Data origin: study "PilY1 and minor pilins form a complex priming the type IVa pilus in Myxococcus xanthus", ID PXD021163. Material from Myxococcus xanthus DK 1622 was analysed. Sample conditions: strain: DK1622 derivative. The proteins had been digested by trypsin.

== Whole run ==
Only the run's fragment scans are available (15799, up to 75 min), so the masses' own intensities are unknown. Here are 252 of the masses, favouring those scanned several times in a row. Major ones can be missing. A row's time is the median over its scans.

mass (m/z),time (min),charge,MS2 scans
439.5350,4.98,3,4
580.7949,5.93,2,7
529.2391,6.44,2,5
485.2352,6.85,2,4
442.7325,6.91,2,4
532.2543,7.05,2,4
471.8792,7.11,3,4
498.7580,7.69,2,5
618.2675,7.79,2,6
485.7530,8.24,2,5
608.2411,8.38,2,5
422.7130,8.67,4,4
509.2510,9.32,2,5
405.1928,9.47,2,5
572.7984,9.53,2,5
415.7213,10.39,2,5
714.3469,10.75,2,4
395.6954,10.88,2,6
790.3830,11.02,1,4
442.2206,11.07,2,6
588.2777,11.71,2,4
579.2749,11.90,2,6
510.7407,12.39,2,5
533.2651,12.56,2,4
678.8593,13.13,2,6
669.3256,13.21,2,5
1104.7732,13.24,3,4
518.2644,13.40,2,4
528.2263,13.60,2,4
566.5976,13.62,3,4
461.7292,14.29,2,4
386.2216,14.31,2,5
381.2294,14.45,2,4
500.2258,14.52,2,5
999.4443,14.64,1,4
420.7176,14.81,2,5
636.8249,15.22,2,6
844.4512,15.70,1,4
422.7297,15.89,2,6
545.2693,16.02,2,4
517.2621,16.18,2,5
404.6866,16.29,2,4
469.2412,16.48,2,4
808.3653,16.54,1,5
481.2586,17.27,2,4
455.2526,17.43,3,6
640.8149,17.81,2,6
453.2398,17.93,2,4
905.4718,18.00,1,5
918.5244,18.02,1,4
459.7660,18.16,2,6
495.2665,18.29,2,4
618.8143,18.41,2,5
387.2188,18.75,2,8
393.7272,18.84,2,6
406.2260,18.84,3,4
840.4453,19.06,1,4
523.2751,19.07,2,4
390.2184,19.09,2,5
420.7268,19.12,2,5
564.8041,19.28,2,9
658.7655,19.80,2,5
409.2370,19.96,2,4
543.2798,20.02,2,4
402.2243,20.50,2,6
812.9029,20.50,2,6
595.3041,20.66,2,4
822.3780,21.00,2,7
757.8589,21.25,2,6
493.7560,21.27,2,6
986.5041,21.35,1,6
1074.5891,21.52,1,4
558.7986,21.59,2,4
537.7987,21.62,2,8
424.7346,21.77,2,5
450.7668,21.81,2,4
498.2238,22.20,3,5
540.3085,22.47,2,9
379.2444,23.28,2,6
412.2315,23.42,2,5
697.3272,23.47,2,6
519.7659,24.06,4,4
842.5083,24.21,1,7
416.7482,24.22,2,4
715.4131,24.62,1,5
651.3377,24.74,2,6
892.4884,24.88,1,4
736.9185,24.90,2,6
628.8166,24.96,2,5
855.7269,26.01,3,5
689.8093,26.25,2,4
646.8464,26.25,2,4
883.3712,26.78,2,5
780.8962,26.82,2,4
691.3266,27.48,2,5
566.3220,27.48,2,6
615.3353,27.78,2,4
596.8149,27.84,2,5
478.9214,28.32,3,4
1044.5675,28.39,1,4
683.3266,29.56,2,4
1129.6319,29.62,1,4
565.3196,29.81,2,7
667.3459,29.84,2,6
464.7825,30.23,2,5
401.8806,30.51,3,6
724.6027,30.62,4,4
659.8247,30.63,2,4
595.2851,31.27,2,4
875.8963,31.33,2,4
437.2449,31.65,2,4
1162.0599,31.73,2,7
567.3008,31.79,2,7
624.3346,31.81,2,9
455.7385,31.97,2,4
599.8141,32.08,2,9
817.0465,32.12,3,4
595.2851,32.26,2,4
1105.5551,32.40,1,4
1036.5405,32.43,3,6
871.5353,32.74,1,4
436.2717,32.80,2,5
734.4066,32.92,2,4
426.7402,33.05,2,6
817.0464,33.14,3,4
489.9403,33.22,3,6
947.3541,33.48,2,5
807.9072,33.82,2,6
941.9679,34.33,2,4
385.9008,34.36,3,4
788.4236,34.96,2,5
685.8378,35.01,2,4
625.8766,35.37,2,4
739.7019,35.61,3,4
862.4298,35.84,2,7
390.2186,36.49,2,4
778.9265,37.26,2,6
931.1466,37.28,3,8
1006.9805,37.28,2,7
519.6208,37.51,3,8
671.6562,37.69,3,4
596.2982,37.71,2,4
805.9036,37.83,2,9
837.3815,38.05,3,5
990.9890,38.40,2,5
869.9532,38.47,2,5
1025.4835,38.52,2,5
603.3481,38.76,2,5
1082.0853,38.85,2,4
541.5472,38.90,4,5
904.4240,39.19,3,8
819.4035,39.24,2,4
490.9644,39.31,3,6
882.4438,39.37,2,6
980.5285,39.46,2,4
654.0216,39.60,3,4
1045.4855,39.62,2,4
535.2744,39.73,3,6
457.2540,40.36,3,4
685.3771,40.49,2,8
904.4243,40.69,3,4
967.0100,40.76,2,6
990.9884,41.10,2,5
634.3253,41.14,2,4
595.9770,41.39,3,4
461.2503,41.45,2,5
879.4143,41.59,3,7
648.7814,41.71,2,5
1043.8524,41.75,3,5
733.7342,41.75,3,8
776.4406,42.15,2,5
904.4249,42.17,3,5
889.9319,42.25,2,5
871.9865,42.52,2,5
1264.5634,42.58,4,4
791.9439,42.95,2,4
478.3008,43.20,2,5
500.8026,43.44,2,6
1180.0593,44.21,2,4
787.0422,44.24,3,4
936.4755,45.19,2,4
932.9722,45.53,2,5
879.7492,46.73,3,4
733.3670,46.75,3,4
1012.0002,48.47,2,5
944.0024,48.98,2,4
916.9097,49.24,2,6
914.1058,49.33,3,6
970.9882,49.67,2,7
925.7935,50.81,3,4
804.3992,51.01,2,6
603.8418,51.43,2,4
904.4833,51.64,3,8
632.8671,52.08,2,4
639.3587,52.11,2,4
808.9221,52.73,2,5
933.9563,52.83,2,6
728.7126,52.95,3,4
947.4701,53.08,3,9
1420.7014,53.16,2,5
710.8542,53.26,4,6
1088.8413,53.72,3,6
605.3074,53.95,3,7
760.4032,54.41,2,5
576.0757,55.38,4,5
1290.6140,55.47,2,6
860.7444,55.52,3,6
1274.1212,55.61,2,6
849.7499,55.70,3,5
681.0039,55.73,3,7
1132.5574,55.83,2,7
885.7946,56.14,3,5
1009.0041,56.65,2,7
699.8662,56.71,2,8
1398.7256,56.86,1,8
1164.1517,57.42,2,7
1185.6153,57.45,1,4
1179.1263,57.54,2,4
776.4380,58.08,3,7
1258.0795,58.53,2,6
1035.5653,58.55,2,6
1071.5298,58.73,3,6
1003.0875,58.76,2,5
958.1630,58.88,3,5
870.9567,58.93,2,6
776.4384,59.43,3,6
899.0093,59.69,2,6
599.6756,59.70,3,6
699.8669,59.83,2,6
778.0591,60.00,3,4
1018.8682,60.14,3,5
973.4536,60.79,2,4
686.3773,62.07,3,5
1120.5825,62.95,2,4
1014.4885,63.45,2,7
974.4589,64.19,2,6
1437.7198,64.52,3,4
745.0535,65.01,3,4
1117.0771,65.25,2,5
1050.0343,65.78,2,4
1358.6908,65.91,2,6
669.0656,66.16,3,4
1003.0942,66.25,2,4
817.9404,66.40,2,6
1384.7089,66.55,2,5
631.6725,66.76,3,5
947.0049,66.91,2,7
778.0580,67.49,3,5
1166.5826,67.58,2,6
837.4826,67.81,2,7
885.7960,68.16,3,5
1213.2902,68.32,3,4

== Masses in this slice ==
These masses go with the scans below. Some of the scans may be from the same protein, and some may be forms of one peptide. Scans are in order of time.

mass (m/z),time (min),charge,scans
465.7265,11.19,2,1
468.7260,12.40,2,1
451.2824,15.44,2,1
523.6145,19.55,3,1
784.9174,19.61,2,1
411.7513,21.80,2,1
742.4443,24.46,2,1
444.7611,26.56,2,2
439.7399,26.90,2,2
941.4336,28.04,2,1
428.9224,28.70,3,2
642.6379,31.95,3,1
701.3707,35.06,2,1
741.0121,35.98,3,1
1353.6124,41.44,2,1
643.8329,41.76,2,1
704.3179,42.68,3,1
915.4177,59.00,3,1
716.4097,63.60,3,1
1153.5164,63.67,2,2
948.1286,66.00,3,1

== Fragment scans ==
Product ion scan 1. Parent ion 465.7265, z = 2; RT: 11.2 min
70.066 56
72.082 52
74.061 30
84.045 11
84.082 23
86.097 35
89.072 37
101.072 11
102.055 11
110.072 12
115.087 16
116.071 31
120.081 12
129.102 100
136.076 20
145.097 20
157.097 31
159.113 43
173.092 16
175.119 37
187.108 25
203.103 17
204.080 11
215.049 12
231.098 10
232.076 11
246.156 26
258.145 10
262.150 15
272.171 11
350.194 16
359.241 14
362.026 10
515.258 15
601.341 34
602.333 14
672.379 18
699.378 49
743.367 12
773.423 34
Candidates, best first:
- AC(+57.02)PENALR 0.98
Source protein: Acyltransferase (MXAN_4028, Q1D566)
Marked peaks:
| m/z | ion |
|---|---|
| 70.066 | imm. P |
| 84.045 | imm. E-H2O |
| 86.097 | imm. L/I |
| 102.055 | imm. E |
| 175.119 | y(1) |
| 204.080 | a(2) |
| 232.076 | b(2) |
| 350.194 | y(6)^2+ |
| 359.241 | y(3) |
| 602.333 | y(5) |
| 699.378 | y(6) |

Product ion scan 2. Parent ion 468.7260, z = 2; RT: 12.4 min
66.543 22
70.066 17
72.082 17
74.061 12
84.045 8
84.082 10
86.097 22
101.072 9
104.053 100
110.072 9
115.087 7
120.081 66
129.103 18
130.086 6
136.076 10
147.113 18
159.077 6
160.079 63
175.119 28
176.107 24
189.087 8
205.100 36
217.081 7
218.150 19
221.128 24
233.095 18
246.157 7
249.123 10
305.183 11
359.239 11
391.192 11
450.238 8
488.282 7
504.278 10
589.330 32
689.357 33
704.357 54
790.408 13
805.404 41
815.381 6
Candidates, best first:
- MTDTELAR 0.99
Source protein: Encapsulin nanocompartment cargo protein EncC (encC, Q1D3Y8)
Marked peaks:
| m/z | ion |
|---|---|
| 74.061 | imm. T |
| 84.045 | imm. E-H2O |
| 86.097 | imm. L/I |
| 104.053 | imm. M |
| 175.119 | y(1) |
| 189.087 | internal TD-CO |
| 205.100 | a(2) |
| 217.081 | internal TD |
| 233.095 | b(2) |
| 246.157 | y(2) |
| 359.239 | y(3) |
| 488.282 | y(4) |
| 589.330 | y(5) |
| 704.357 | y(6) |
| 805.404 | y(7) |

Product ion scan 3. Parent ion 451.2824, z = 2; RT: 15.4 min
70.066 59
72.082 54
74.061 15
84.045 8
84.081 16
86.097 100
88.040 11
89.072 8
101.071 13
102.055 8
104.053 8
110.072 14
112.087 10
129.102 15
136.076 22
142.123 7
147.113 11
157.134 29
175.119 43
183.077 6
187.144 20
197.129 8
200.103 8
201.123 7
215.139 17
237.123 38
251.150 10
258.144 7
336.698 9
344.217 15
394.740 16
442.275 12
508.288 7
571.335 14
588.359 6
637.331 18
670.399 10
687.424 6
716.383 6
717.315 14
Candidates, best first:
- LTVGSLRR 0.85
Source protein: Encapsulin nanocompartment cargo protein EncC (encC, Q1D3Y8) (or a close relative)
Marked peaks:
| m/z | ion |
|---|---|
| 72.082 | imm. V |
| 74.061 | imm. T |
| 86.097 | imm. L/I |
| 112.087 | imm. R-NH3 |
| 175.119 | y(1) |
| 187.144 | a(2) |
| 197.129 | b(2)-H2O |
| 201.123 | internal TV |
| 215.139 | b(2) |
| 258.144 | internal TVG |
| 344.217 | y(6)^2+ |
| 394.740 | y(7)^2+ |
| 442.275 | precursor-H2O^2+ |
| 588.359 | y(5) |
| 670.399 | y(6)-NH3 |
| 687.424 | y(6) |

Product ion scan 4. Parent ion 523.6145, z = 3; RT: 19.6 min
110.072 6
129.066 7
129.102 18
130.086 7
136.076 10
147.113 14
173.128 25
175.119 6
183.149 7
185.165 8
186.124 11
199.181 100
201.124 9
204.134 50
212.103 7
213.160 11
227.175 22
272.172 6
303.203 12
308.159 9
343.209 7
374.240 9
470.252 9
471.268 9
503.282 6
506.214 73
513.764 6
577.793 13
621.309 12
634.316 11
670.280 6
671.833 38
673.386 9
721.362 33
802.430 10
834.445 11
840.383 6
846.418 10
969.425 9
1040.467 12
Candidates, best first:
- LITSGASHEAVEAVGK 0.99
Source protein: Encapsulin nanocompartment cargo protein EncC (encC, Q1D3Y8)
Marked peaks:
| m/z | ion |
|---|---|
| 110.072 | imm. H |
| 129.066 | internal GA |
| 129.102 | y(1)-H2O |
| 130.086 | y(1)-NH3 |
| 147.113 | y(1) |
| 186.124 | y(2)-H2O |
| 199.181 | a(2) |
| 204.134 | y(2) |
| 227.175 | b(2) |
| 303.203 | y(3) |
| 374.240 | y(4) |
| 470.252 | y(9)^2+ |
| 503.282 | y(5) |
| 513.764 | y(10)^2+ |
| 577.793 | y(12)^2+ |
| 621.309 | y(13)^2+ |
| 671.833 | y(14)^2+ |
| 673.386 | y(7) |
| 802.430 | y(8) |
Probable second peptide in the scan: NPLSYQAPR [z=2] - y(1) 175.119, b(2) 212.103, y(2) 272.172, y(3) 343.209, y(4) 471.268, y(6) 721.362, y(7) 834.445

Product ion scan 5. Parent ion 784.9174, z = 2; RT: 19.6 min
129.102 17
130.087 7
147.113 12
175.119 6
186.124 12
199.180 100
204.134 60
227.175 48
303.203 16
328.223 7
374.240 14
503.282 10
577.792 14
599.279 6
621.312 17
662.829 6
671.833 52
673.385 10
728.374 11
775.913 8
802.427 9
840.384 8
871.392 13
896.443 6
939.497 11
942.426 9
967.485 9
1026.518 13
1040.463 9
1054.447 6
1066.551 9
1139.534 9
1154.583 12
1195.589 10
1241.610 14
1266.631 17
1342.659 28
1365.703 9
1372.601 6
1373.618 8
Same neutral mass as scan 4, in a different charge state and at about the same time. The peaks in common include scan 4's y(3), y(4), y(5), y(7), y(8), y(12)^2+, y(13)^2+ and y(14)^2+.
Candidates, best first:
- LITSGASHEAVEAVGK 0.99
Source protein: Encapsulin nanocompartment cargo protein EncC (encC, Q1D3Y8)
Marked peaks:
| m/z | ion |
|---|---|
| 129.102 | y(1)-H2O |
| 130.087 | y(1)-NH3 |
| 147.113 | y(1) |
| 186.124 | y(2)-H2O |
| 199.180 | a(2) |
| 204.134 | y(2) |
| 227.175 | b(2) |
| 303.203 | y(3) |
| 328.223 | b(3) |
| 374.240 | y(4) |
| 503.282 | y(5) |
| 577.792 | y(12)^2+ |
| 621.312 | y(13)^2+ |
| 662.829 | y(14)-H2O^2+ |
| 671.833 | y(14)^2+ |
| 673.385 | y(7) |
| 728.374 | y(15)^2+ |
| 775.913 | precursor-H2O^2+ |
| 802.427 | y(8) |
| 896.443 | b(9) |
| 939.497 | y(9) |
| 967.485 | b(10) |
| 1026.518 | y(10) |
| 1066.551 | b(11) |
| 1154.583 | y(12) |
| 1195.589 | b(12) |
| 1241.610 | y(13) |
| 1266.631 | b(13) |
| 1342.659 | y(14) |
| 1365.703 | b(14) |
Probable second peptide in the scan: LLEGEDAHLSSQQASGQSYSSR [z=3] - y(1) 175.119, y(5) 599.279, y(8) 871.392, y(9) 942.426, y(13) 1372.601

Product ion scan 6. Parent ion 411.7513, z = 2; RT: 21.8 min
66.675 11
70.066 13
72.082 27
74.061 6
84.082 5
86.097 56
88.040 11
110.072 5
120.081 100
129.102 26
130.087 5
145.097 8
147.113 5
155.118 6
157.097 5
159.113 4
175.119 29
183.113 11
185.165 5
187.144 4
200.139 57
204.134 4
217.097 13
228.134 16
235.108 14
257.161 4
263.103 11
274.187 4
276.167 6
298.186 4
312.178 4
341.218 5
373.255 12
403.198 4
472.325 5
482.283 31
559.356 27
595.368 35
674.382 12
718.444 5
Candidates, best first:
- NLLGLHR 0.80
- VQLHLGR 0.10
The fragments do not clearly separate these candidates.
Source protein: Uncharacterized protein (MXAN_7383, Q1CVT3), if the peptide is right
Marked peaks, assuming the first:
| m/z | ion |
|---|---|
| 86.097 | imm. L/I |
| 110.072 | imm. H |
| 175.119 | y(1) |
| 200.139 | a(2) |
| 228.134 | b(2) |
| 298.186 | y(5)^2+ |
| 312.178 | y(2) |
| 341.218 | b(3) |
| 482.283 | y(4) |
| 595.368 | y(5) |
Probable second peptide in the scan: FDSVVVR [z=2] - b(2) 263.103, y(2) 274.187, y(3) 373.255, y(4) 472.325, y(5) 559.356, y(6) 674.382

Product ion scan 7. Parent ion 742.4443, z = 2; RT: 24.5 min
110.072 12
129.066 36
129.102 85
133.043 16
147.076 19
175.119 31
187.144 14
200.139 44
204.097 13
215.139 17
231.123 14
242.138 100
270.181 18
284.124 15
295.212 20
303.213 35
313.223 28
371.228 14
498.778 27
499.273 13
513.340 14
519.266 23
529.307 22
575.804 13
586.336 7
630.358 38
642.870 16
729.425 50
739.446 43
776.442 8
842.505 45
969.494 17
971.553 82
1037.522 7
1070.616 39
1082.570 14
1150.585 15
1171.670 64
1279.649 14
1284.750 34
Candidates, best first:
- AKLTVEIVTPEKR 0.99
Source protein: ATP synthase epsilon chain (atpC, Q1CX38)
Marked peaks:
| m/z | ion |
|---|---|
| 175.119 | y(1) |
| 187.144 | internal LT-CO |
| 200.139 | b(2) |
| 215.139 | internal LT |
| 295.212 | b(3)-H2O |
| 303.213 | y(2) |
| 313.223 | b(3) |
| 513.340 | b(5) |
| 529.307 | y(4) |
| 586.336 | y(10)^2+ |
| 630.358 | y(5) |
| 642.870 | y(11)^2+ |
| 729.425 | y(6) |
| 842.505 | y(7) |
| 971.553 | y(8) |
| 1070.616 | y(9) |
| 1171.670 | y(10) |
| 1284.750 | y(11) |

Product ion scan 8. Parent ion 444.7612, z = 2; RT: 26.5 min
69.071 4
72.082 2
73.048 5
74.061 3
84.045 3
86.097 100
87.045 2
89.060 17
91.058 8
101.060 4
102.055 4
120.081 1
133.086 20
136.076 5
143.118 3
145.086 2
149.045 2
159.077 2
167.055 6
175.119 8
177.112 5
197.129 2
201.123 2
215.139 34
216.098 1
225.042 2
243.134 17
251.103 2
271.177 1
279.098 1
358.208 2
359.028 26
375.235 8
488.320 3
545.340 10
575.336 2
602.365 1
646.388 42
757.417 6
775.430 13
Candidates, best first:
- IETGISLR 0.99
Source protein: 5'-nucleotidase family protein (MXAN_2661, Q1D8Z3)
Marked peaks:
| m/z | ion |
|---|---|
| 74.061 | imm. T |
| 84.045 | imm. E-H2O |
| 86.097 | imm. L/I |
| 102.055 | imm. E |
| 159.077 | internal TG |
| 175.119 | y(1) |
| 201.123 | internal IS |
| 215.139 | a(2) |
| 243.134 | b(2) |
| 271.177 | y(2)-NH3 |
| 358.208 | y(3)-NH3 |
| 375.235 | y(3) |
| 488.320 | y(4) |
| 545.340 | y(5) |
| 646.388 | y(6) |
| 757.417 | y(7)-H2O |
| 775.430 | y(7) |

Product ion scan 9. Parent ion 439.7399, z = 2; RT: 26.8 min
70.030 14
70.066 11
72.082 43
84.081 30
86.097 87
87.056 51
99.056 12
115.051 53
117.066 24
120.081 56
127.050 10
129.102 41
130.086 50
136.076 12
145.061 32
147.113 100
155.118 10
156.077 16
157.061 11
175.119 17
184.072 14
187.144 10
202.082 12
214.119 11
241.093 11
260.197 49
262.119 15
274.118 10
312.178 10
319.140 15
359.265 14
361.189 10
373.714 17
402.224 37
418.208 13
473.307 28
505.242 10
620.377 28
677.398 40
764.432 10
Candidates, best first:
- GGSGFNVLK 0.99
Source protein: 5'-nucleotidase family protein (MXAN_2661, Q1D8Z3)
Marked peaks:
| m/z | ion |
|---|---|
| 72.082 | imm. V |
| 84.081 | imm. K-NH3 |
| 86.097 | imm. L/I |
| 87.056 | a(2) |
| 115.051 | b(2) |
| 117.066 | internal GS-CO |
| 120.081 | imm. F |
| 127.050 | internal GS-H2O |
| 129.102 | y(1)-H2O |
| 130.086 | y(1)-NH3 |
| 145.061 | internal GS |
| 147.113 | y(1) |
| 184.072 | b(3)-H2O |
| 202.082 | b(3) |
| 214.119 | internal NV |
| 241.093 | b(4)-H2O |
| 260.197 | y(2) |
| 262.119 | internal FN |
| 319.140 | internal GFN |
| 359.265 | y(3) |
| 361.189 | internal FNV |
| 373.714 | y(7)-H2O^2+ |
| 402.224 | y(8)-H2O^2+ |
| 418.208 | internal GFNV |
| 473.307 | y(4) |
| 620.377 | y(5) |
| 677.398 | y(6) |
| 764.432 | y(7) |

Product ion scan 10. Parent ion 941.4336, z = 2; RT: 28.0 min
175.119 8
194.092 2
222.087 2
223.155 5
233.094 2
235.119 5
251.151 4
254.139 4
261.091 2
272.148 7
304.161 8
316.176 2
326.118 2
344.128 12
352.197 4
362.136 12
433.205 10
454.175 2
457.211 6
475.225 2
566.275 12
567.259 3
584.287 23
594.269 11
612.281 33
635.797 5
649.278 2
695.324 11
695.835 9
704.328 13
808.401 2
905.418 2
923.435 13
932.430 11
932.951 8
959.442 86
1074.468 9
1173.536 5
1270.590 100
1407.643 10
Candidates, best first:
- EMTLHPVDPNVTDEER 0.99
Source protein: Lipoprotein (MXAN_6537, Q1CY64)
Marked peaks:
| m/z | ion |
|---|---|
| 175.119 | y(1) |
| 223.155 | internal LH-CO |
| 233.094 | a(2) |
| 235.119 | internal HP |
| 251.151 | internal LH |
| 261.091 | b(2) |
| 304.161 | y(2) |
| 344.128 | b(3)-H2O |
| 352.197 | internal TLH |
| 362.136 | b(3) |
| 433.205 | y(3) |
| 457.211 | b(4)-H2O |
| 475.225 | b(4) |
| 584.287 | a(5) |
| 594.269 | b(5)-H2O |
| 612.281 | b(5) |
| 635.797 | y(11)^2+ |
| 649.278 | y(5) |
| 695.324 | y(12)-H2O^2+ |
| 704.328 | y(12)^2+ |
| 808.401 | b(7) |
| 905.418 | b(8)-H2O |
| 923.435 | b(8) |
| 932.430 | precursor-H2O^2+ |
| 959.442 | y(8) |
| 1074.468 | y(9) |
| 1173.536 | y(10) |
| 1270.590 | y(11) |
| 1407.643 | y(12) |

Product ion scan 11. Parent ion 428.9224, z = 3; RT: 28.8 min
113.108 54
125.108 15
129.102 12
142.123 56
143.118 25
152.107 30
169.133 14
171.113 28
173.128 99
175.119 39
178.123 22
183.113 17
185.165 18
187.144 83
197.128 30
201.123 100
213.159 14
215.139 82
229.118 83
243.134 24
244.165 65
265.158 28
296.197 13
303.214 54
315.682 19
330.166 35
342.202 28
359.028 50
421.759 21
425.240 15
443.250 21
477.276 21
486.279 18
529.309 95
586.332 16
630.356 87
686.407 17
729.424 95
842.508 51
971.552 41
Relative to scan 7, the neutral mass is about 199.13 Da lighter. Shared peaks include scan 7's y(1), y(2), y(4), y(5), y(6), y(7), y(8) and y(10)^2+.
Candidates, best first:
- LTVEIVTPEKR 0.99
Source protein: ATP synthase epsilon chain (atpC, Q1CX38)
Marked peaks:
| m/z | ion |
|---|---|
| 173.128 | internal TV-CO |
| 175.119 | y(1) |
| 183.113 | internal TV-H2O |
| 185.165 | internal IV-CO |
| 187.144 | a(2) |
| 197.128 | b(2)-H2O |
| 201.123 | internal TV |
| 213.159 | internal IV |
| 215.139 | b(2) |
| 229.118 | internal VE |
| 243.134 | internal EI |
| 265.158 | y(4)^2+ |
| 296.197 | b(3)-H2O |
| 303.214 | y(2) |
| 315.682 | y(5)^2+ |
| 330.166 | internal TVE |
| 342.202 | internal VEI |
| 421.759 | y(7)^2+ |
| 425.240 | b(4)-H2O |
| 443.250 | b(4) |
| 477.276 | y(8)-H2O^2+ |
| 486.279 | y(8)^2+ |
| 529.309 | y(4) |
| 586.332 | y(10)^2+ |
| 630.356 | y(5) |
| 729.424 | y(6) |
| 842.508 | y(7) |
| 971.552 | y(8) |

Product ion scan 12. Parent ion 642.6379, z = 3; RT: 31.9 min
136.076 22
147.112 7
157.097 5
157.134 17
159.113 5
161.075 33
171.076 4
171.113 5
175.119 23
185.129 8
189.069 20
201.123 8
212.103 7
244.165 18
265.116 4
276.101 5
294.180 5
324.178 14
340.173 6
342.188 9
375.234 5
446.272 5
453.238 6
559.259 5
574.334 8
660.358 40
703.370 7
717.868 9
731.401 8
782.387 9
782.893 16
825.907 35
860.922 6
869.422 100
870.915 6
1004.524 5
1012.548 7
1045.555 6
Candidates, best first:
- GMSSEDARFELEQATVR 0.99
Source protein: ATP synthase epsilon chain (atpC, Q1CX38)
Marked peaks:
| m/z | ion |
|---|---|
| 161.075 | a(2) |
| 175.119 | y(1) |
| 189.069 | b(2) |
| 201.123 | internal TV |
| 276.101 | b(3) |
| 375.234 | y(3) |
| 446.272 | y(4) |
| 574.334 | y(5) |
| 660.358 | y(11)^2+ |
| 703.370 | y(6) |
| 717.868 | y(12)^2+ |
| 782.387 | y(13)^2+ |
| 782.893 | y(13)^2+ isotope |
| 825.907 | y(14)^2+ |
| 869.422 | y(15)^2+ |

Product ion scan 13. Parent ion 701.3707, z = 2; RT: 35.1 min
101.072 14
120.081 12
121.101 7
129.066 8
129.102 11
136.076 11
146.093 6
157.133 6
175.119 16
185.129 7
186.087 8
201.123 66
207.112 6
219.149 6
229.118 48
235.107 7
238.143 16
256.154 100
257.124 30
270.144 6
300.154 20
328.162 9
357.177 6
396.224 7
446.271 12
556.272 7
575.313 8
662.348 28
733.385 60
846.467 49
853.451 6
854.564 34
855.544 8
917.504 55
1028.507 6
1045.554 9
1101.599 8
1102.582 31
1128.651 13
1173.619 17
Candidates, best first:
- DIAGQALASESLAR 0.99
Source protein: Acyltransferase (MXAN_4028, Q1D566)
Marked peaks:
| m/z | ion |
|---|---|
| 101.072 | imm. Q |
| 129.066 | internal AG |
| 157.133 | internal IA-CO |
| 175.119 | y(1) |
| 185.129 | internal IA |
| 186.087 | internal GQ |
| 201.123 | a(2) |
| 229.118 | b(2) |
| 257.124 | internal AGQ |
| 300.154 | b(3) |
| 328.162 | internal AGQA |
| 357.177 | b(4) |
| 446.271 | y(4) |
| 556.272 | b(6) |
| 575.313 | y(5) |
| 662.348 | y(6) |
| 733.385 | y(7) |
| 846.467 | y(8) |
| 917.504 | y(9) |
| 1045.554 | y(10) |
| 1102.582 | y(11) |
| 1173.619 | y(12) |

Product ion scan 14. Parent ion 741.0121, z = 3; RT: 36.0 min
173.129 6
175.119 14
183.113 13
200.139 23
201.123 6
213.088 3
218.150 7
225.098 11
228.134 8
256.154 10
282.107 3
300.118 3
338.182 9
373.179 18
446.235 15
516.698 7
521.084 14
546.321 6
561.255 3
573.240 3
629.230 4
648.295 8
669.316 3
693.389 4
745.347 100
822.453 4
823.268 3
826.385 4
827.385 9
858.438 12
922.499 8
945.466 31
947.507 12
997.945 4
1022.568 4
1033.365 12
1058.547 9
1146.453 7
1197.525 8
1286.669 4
Candidates, best first:
- QVGSC(+57.02)DC(+57.02)KDLLSLPSDAAER 0.99
Source protein: 5'-nucleotidase family protein (MXAN_2661, Q1D8Z3)
Marked peaks:
| m/z | ion |
|---|---|
| 173.129 | internal LS-CO |
| 175.119 | y(1) |
| 183.113 | internal LS-H2O |
| 200.139 | a(2) |
| 201.123 | internal LS |
| 228.134 | b(2) |
| 282.107 | internal PSD-H2O |
| 300.118 | internal PSD |
| 373.179 | y(7)^2+ |
| 446.235 | y(4) |
| 516.698 | b(9)-H2O^2+ |
| 573.240 | b(10)-H2O^2+ |
| 629.230 | b(6)-H2O |
| 648.295 | y(6) |
| 745.347 | y(7) |
| 858.438 | y(8) |
| 945.466 | y(9) |
| 1033.365 | b(9)-NH3 |
| 1058.547 | y(10) |
| 1146.453 | b(10)-NH3 |
| 1286.669 | y(12) |
Probable second peptide in the scan: RYGYQTGPDSAVTQFTQVAK [z=3] - y(2) 218.150, y(5) 546.321, y(6) 693.389, b(7) 826.385, y(8) 922.499

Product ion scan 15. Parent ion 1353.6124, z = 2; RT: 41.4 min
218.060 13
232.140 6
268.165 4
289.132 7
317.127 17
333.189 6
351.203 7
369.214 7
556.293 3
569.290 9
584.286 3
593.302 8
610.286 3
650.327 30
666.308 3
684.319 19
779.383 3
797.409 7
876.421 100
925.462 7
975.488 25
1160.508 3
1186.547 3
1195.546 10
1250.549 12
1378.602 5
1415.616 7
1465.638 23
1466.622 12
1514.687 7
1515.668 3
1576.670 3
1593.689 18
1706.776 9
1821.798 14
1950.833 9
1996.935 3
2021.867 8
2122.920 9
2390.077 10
Candidates, best first:
- C(+57.02)GVPGLTAEDIQSQC(+57.02)DVPEGPYTGR 0.99
Source protein: 5'-nucleotidase family protein (MXAN_2661, Q1D8Z3)
Marked peaks:
| m/z | ion |
|---|---|
| 218.060 | b(2) |
| 232.140 | y(2) |
| 268.165 | internal PGL |
| 289.132 | a(3) |
| 317.127 | b(3) |
| 333.189 | y(3) |
| 369.214 | internal PGLT |
| 556.293 | a(6) |
| 569.290 | internal PGLTAE |
| 584.286 | b(6) |
| 593.302 | y(5) |
| 650.327 | y(6) |
| 876.421 | y(8) |
| 975.488 | y(9) |
| 1186.547 | y(22)-H2O^2+ |
| 1195.546 | y(22)^2+ |
| 1250.549 | y(11) |
| 1378.602 | y(12) |
| 1465.638 | y(13) |
| 1576.670 | y(14)-NH3 |
| 1593.689 | y(14) |
| 1706.776 | y(15) |
| 1821.798 | y(16) |
| 1950.833 | y(17) |
| 2021.867 | y(18) |
| 2122.920 | y(19) |
| 2390.077 | y(22) |

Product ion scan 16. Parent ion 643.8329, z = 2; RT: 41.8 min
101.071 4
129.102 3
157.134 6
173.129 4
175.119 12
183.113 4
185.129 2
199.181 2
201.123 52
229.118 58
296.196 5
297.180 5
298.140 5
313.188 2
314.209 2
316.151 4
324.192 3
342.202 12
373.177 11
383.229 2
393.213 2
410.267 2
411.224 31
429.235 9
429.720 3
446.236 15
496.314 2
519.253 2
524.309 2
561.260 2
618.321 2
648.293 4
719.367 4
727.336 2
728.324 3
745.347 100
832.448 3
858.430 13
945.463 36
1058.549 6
Compared with scan 14, this peptide measures about 934.36 Da lighter. Recurring here: scan 14's y(1), y(4), y(6), y(7), y(7)^2+, y(8), y(9) and y(10).
Candidates, best first:
- DLLSLPSDAAER 0.99
Source protein: 5'-nucleotidase family protein (MXAN_2661, Q1D8Z3)
Marked peaks:
| m/z | ion |
|---|---|
| 175.119 | y(1) |
| 201.123 | a(2) |
| 229.118 | b(2) |
| 314.209 | a(3) |
| 324.192 | b(3)-H2O |
| 342.202 | b(3) |
| 373.177 | y(7)^2+ |
| 411.224 | b(4)-H2O |
| 429.235 | b(4) |
| 429.720 | y(8)^2+ |
| 446.236 | y(4) |
| 524.309 | b(5)-H2O |
| 561.260 | y(5) |
| 648.293 | y(6) |
| 727.336 | y(7)-H2O |
| 728.324 | y(7)-NH3 |
| 745.347 | y(7) |
| 858.430 | y(8) |
| 945.463 | y(9) |
| 1058.549 | y(10) |

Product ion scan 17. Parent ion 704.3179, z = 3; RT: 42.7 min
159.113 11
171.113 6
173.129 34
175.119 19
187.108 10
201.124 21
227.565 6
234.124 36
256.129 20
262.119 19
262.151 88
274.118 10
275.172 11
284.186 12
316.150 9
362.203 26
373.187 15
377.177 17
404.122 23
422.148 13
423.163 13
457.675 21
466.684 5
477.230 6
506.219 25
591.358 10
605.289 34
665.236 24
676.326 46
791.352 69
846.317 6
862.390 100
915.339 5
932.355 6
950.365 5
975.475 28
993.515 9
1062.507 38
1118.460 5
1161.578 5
Candidates, best first:
- NFC(+57.02)ENPTSVSIADAVEDSR 0.99
Source protein: 5'-nucleotidase family protein (MXAN_2661, Q1D8Z3)
Marked peaks:
| m/z | ion |
|---|---|
| 159.113 | internal SV-CO |
| 171.113 | internal AV |
| 173.129 | internal SI-CO |
| 175.119 | y(1) |
| 187.108 | internal SV |
| 201.124 | internal SI |
| 234.124 | a(2) |
| 262.119 | b(2) |
| 262.151 | y(2) |
| 377.177 | y(3) |
| 404.122 | internal C(+57.02)EN |
| 422.148 | b(3) |
| 506.219 | y(4) |
| 605.289 | y(5) |
| 665.236 | b(5) |
| 676.326 | y(6) |
| 791.352 | y(7) |
| 846.317 | b(7)-NH3 |
| 862.390 | y(8) |
| 932.355 | b(8)-H2O |
| 950.365 | b(8) |
| 975.475 | y(9) |
| 1062.507 | y(10) |
| 1118.460 | b(10)-H2O |
| 1161.578 | y(11) |

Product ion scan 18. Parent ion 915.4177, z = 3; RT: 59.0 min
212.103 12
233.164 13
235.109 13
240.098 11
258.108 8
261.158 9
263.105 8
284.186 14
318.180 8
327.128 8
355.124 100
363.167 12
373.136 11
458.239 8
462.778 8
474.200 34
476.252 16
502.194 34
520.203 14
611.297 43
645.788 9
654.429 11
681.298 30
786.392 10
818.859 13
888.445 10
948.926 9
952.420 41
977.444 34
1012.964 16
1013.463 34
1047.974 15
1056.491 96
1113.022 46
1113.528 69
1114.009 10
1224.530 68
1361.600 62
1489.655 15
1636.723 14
Candidates, best first:
- EGADFLSAGFIFQHGNTPEDYAMAR 0.99
Source protein: Lipoprotein (MXAN_6537, Q1CY64)
Marked peaks:
| m/z | ion |
|---|---|
| 233.164 | internal FL-CO |
| 235.109 | internal YA |
| 240.098 | b(3)-H2O |
| 258.108 | b(3) |
| 261.158 | internal FL |
| 263.105 | internal DF |
| 318.180 | internal GFI |
| 355.124 | b(4)-H2O |
| 363.167 | internal SAGF |
| 373.136 | b(4) |
| 502.194 | b(5)-H2O |
| 520.203 | b(5) |
| 611.297 | y(5) |
| 681.298 | y(12)^2+ |
| 818.859 | y(14)^2+ |
| 948.926 | y(16)^2+ |
| 952.420 | y(8) |
| 977.444 | y(17)^2+ |
| 1012.964 | y(18)^2+ |
| 1013.463 | y(18)^2+ isotope |
| 1047.974 | y(19)-NH3^2+ |
| 1056.491 | y(19)^2+ |
| 1113.022 | y(20)^2+ |
| 1113.528 | y(20)^2+ isotope |
| 1224.530 | y(11) |
| 1361.600 | y(12) |
| 1489.655 | y(13) |
| 1636.723 | y(14) |

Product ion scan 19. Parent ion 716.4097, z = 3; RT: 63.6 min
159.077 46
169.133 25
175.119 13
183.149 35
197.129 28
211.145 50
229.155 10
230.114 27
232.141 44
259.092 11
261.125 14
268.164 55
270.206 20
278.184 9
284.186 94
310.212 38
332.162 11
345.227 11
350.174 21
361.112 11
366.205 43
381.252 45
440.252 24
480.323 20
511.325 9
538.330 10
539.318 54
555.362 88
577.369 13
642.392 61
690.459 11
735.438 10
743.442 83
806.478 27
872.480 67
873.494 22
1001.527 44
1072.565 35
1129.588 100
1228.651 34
Candidates, best first:
- TGAPIVPVAIVGAEETSPLLGR 0.99
Source protein: Acyltransferase (MXAN_4028, Q1D566)
Marked peaks:
| m/z | ion |
|---|---|
| 159.077 | b(2) |
| 169.133 | internal VP-CO |
| 175.119 | y(1) |
| 183.149 | internal PI-CO |
| 197.129 | internal VP |
| 211.145 | internal PI |
| 230.114 | b(3) |
| 232.141 | y(2) |
| 259.092 | internal EE |
| 268.164 | internal PVA |
| 278.184 | y(5)^2+ |
| 310.212 | internal PIV |
| 345.227 | y(3) |
| 381.252 | internal APIV |
| 440.252 | b(5) |
| 511.325 | a(6) |
| 538.330 | y(5)-NH3 |
| 539.318 | b(6) |
| 555.362 | y(5) |
| 577.369 | internal PIVPVA |
| 642.392 | y(6) |
| 735.438 | b(8) |
| 743.442 | y(7) |
| 806.478 | b(9) |
| 872.480 | y(8) |
| 1001.527 | y(9) |
| 1072.565 | y(10) |
| 1129.588 | y(11) |
| 1228.651 | y(12) |

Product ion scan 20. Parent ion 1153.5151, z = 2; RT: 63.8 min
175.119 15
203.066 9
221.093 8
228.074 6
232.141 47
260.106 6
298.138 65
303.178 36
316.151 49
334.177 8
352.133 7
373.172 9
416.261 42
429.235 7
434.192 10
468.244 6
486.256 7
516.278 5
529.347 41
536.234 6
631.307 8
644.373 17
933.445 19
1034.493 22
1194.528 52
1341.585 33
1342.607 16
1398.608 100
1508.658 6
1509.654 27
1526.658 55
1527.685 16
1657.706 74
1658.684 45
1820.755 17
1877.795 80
Candidates, best first:
- DSLIGYMQGFC(+57.02)TC(+57.02)EDILAGR 0.99
Source protein: 5'-nucleotidase family protein (MXAN_2661, Q1D8Z3)
Marked peaks:
| m/z | ion |
|---|---|
| 175.119 | y(1) |
| 203.066 | b(2) |
| 221.093 | internal GY |
| 232.141 | y(2) |
| 260.106 | internal MQ |
| 298.138 | b(3)-H2O |
| 303.178 | y(3) |
| 316.151 | b(3) |
| 334.177 | internal IGY |
| 352.133 | internal GYM |
| 416.261 | y(4) |
| 429.235 | b(4) |
| 468.244 | b(5)-H2O |
| 486.256 | b(5) |
| 529.347 | y(5) |
| 631.307 | b(6)-H2O |
| 644.373 | y(6) |
| 933.445 | y(8) |
| 1034.493 | y(9) |
| 1194.528 | y(10) |
| 1341.585 | y(11) |
| 1398.608 | y(12) |
| 1508.658 | y(13)-H2O |
| 1509.654 | y(13)-NH3 |
| 1526.658 | y(13) |
| 1657.706 | y(14) |
| 1820.755 | y(15) |
| 1877.795 | y(16) |

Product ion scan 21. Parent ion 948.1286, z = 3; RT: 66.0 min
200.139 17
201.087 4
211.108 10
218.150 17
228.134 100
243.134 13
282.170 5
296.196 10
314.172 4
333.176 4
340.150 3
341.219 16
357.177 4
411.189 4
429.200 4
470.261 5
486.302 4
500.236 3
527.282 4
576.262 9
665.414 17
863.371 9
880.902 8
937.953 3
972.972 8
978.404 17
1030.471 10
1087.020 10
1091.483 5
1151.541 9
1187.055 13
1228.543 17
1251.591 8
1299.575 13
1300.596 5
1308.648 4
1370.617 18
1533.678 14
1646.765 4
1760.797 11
Candidates, best first:
- LNIEAELDAINLYAAHIDATDNEDAK 0.99
Source protein: Encapsulin nanocompartment cargo protein EncC (encC, Q1D3Y8)
Marked peaks:
| m/z | ion |
|---|---|
| 200.139 | a(2) |
| 201.087 | internal EA |
| 211.108 | b(2)-NH3 |
| 218.150 | y(2) |
| 228.134 | b(2) |
| 243.134 | internal IE |
| 314.172 | internal IEA |
| 333.176 | y(3) |
| 341.219 | b(3) |
| 357.177 | internal NIE |
| 429.200 | internal AELD |
| 470.261 | b(4) |
| 576.262 | y(5) |
| 863.371 | y(8) |
| 880.902 | y(16)^2+ |
| 972.972 | y(18)^2+ |
| 978.404 | y(9) |
| 1030.471 | y(19)^2+ |
| 1087.020 | y(20)^2+ |
| 1091.483 | y(10) |
| 1151.541 | y(21)^2+ |
| 1187.055 | y(22)^2+ |
| 1228.543 | y(11) |
| 1251.591 | y(23)^2+ |
| 1299.575 | y(12) |
| 1370.617 | y(13) |
| 1533.678 | y(14) |
| 1646.765 | y(15) |
| 1760.797 | y(16) |

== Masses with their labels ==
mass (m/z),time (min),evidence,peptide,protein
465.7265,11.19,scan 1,AC(+57.02)PENALR,Acyltransferase (Q1D566)
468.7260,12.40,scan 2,MTDTELAR,encC
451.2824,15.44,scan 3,LTVGSLRR,encC (or a close relative)
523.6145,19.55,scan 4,LITSGASHEAVEAVGK,encC
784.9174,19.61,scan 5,LITSGASHEAVEAVGK,encC
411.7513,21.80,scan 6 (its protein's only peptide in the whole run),NLLGLHR (uncertain),"Uncharacterized protein (Q1CVT3), if the peptide is right (rests on one peptide)"
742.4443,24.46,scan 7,AKLTVEIVTPEKR,atpC
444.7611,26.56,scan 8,IETGISLR,5'-nucleotidase family protein (Q1D8Z3)
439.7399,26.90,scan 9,GGSGFNVLK,5'-nucleotidase family protein (Q1D8Z3)
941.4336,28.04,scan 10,EMTLHPVDPNVTDEER,Lipoprotein (Q1CY64)
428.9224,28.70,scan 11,LTVEIVTPEKR,atpC
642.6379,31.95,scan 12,GMSSEDARFELEQATVR,atpC
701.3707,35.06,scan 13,DIAGQALASESLAR,Acyltransferase (Q1D566)
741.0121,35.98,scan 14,QVGSC(+57.02)DC(+57.02)KDLLSLPSDAAER,5'-nucleotidase family protein (Q1D8Z3)
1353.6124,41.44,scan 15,C(+57.02)GVPGLTAEDIQSQC(+57.02)DVPEGPYTGR,5'-nucleotidase family protein (Q1D8Z3)
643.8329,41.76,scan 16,DLLSLPSDAAER,5'-nucleotidase family protein (Q1D8Z3)
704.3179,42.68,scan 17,NFC(+57.02)ENPTSVSIADAVEDSR,5'-nucleotidase family protein (Q1D8Z3)
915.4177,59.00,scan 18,EGADFLSAGFIFQHGNTPEDYAMAR,Lipoprotein (Q1CY64)
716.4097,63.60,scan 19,TGAPIVPVAIVGAEETSPLLGR,Acyltransferase (Q1D566)
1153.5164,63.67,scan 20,DSLIGYMQGFC(+57.02)TC(+57.02)EDILAGR,5'-nucleotidase family protein (Q1D8Z3)
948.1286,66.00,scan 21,LNIEAELDAINLYAAHIDATDNEDAK,encC

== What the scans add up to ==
- Scans 1, 13 and 19: 3 peptides of Acyltransferase (MXAN_4028, Q1D566). These scans cover residues 291-304, 425-432 and 475-496 of its 573 residues.
- Scans 2, 3, 4, 5 and 21: 4 peptides of Encapsulin nanocompartment cargo protein EncC (encC, Q1D3Y8). These scans cover residues 15-22, 26-51, 92-107 and 123-130 of its 130 residues. 1 of the peptides could also come from a close relative.
- Scans 7, 11 and 12: 3 peptides of ATP synthase epsilon chain (atpC, Q1CX38). These scans cover residues 2-14 and 106-122 of its 136 residues.
- Scans 8, 9, 14, 15, 16, 17 and 20: 7 peptides of 5'-nucleotidase family protein (MXAN_2661, Q1D8Z3). These scans cover residues 622-630, 636-663, 703-747 and 770-788 of its 794 residues.
- Scans 10 and 18: 2 peptides of Lipoprotein (MXAN_6537, Q1CY64). These scans cover residues 257-281 and 328-343 of its 360 residues.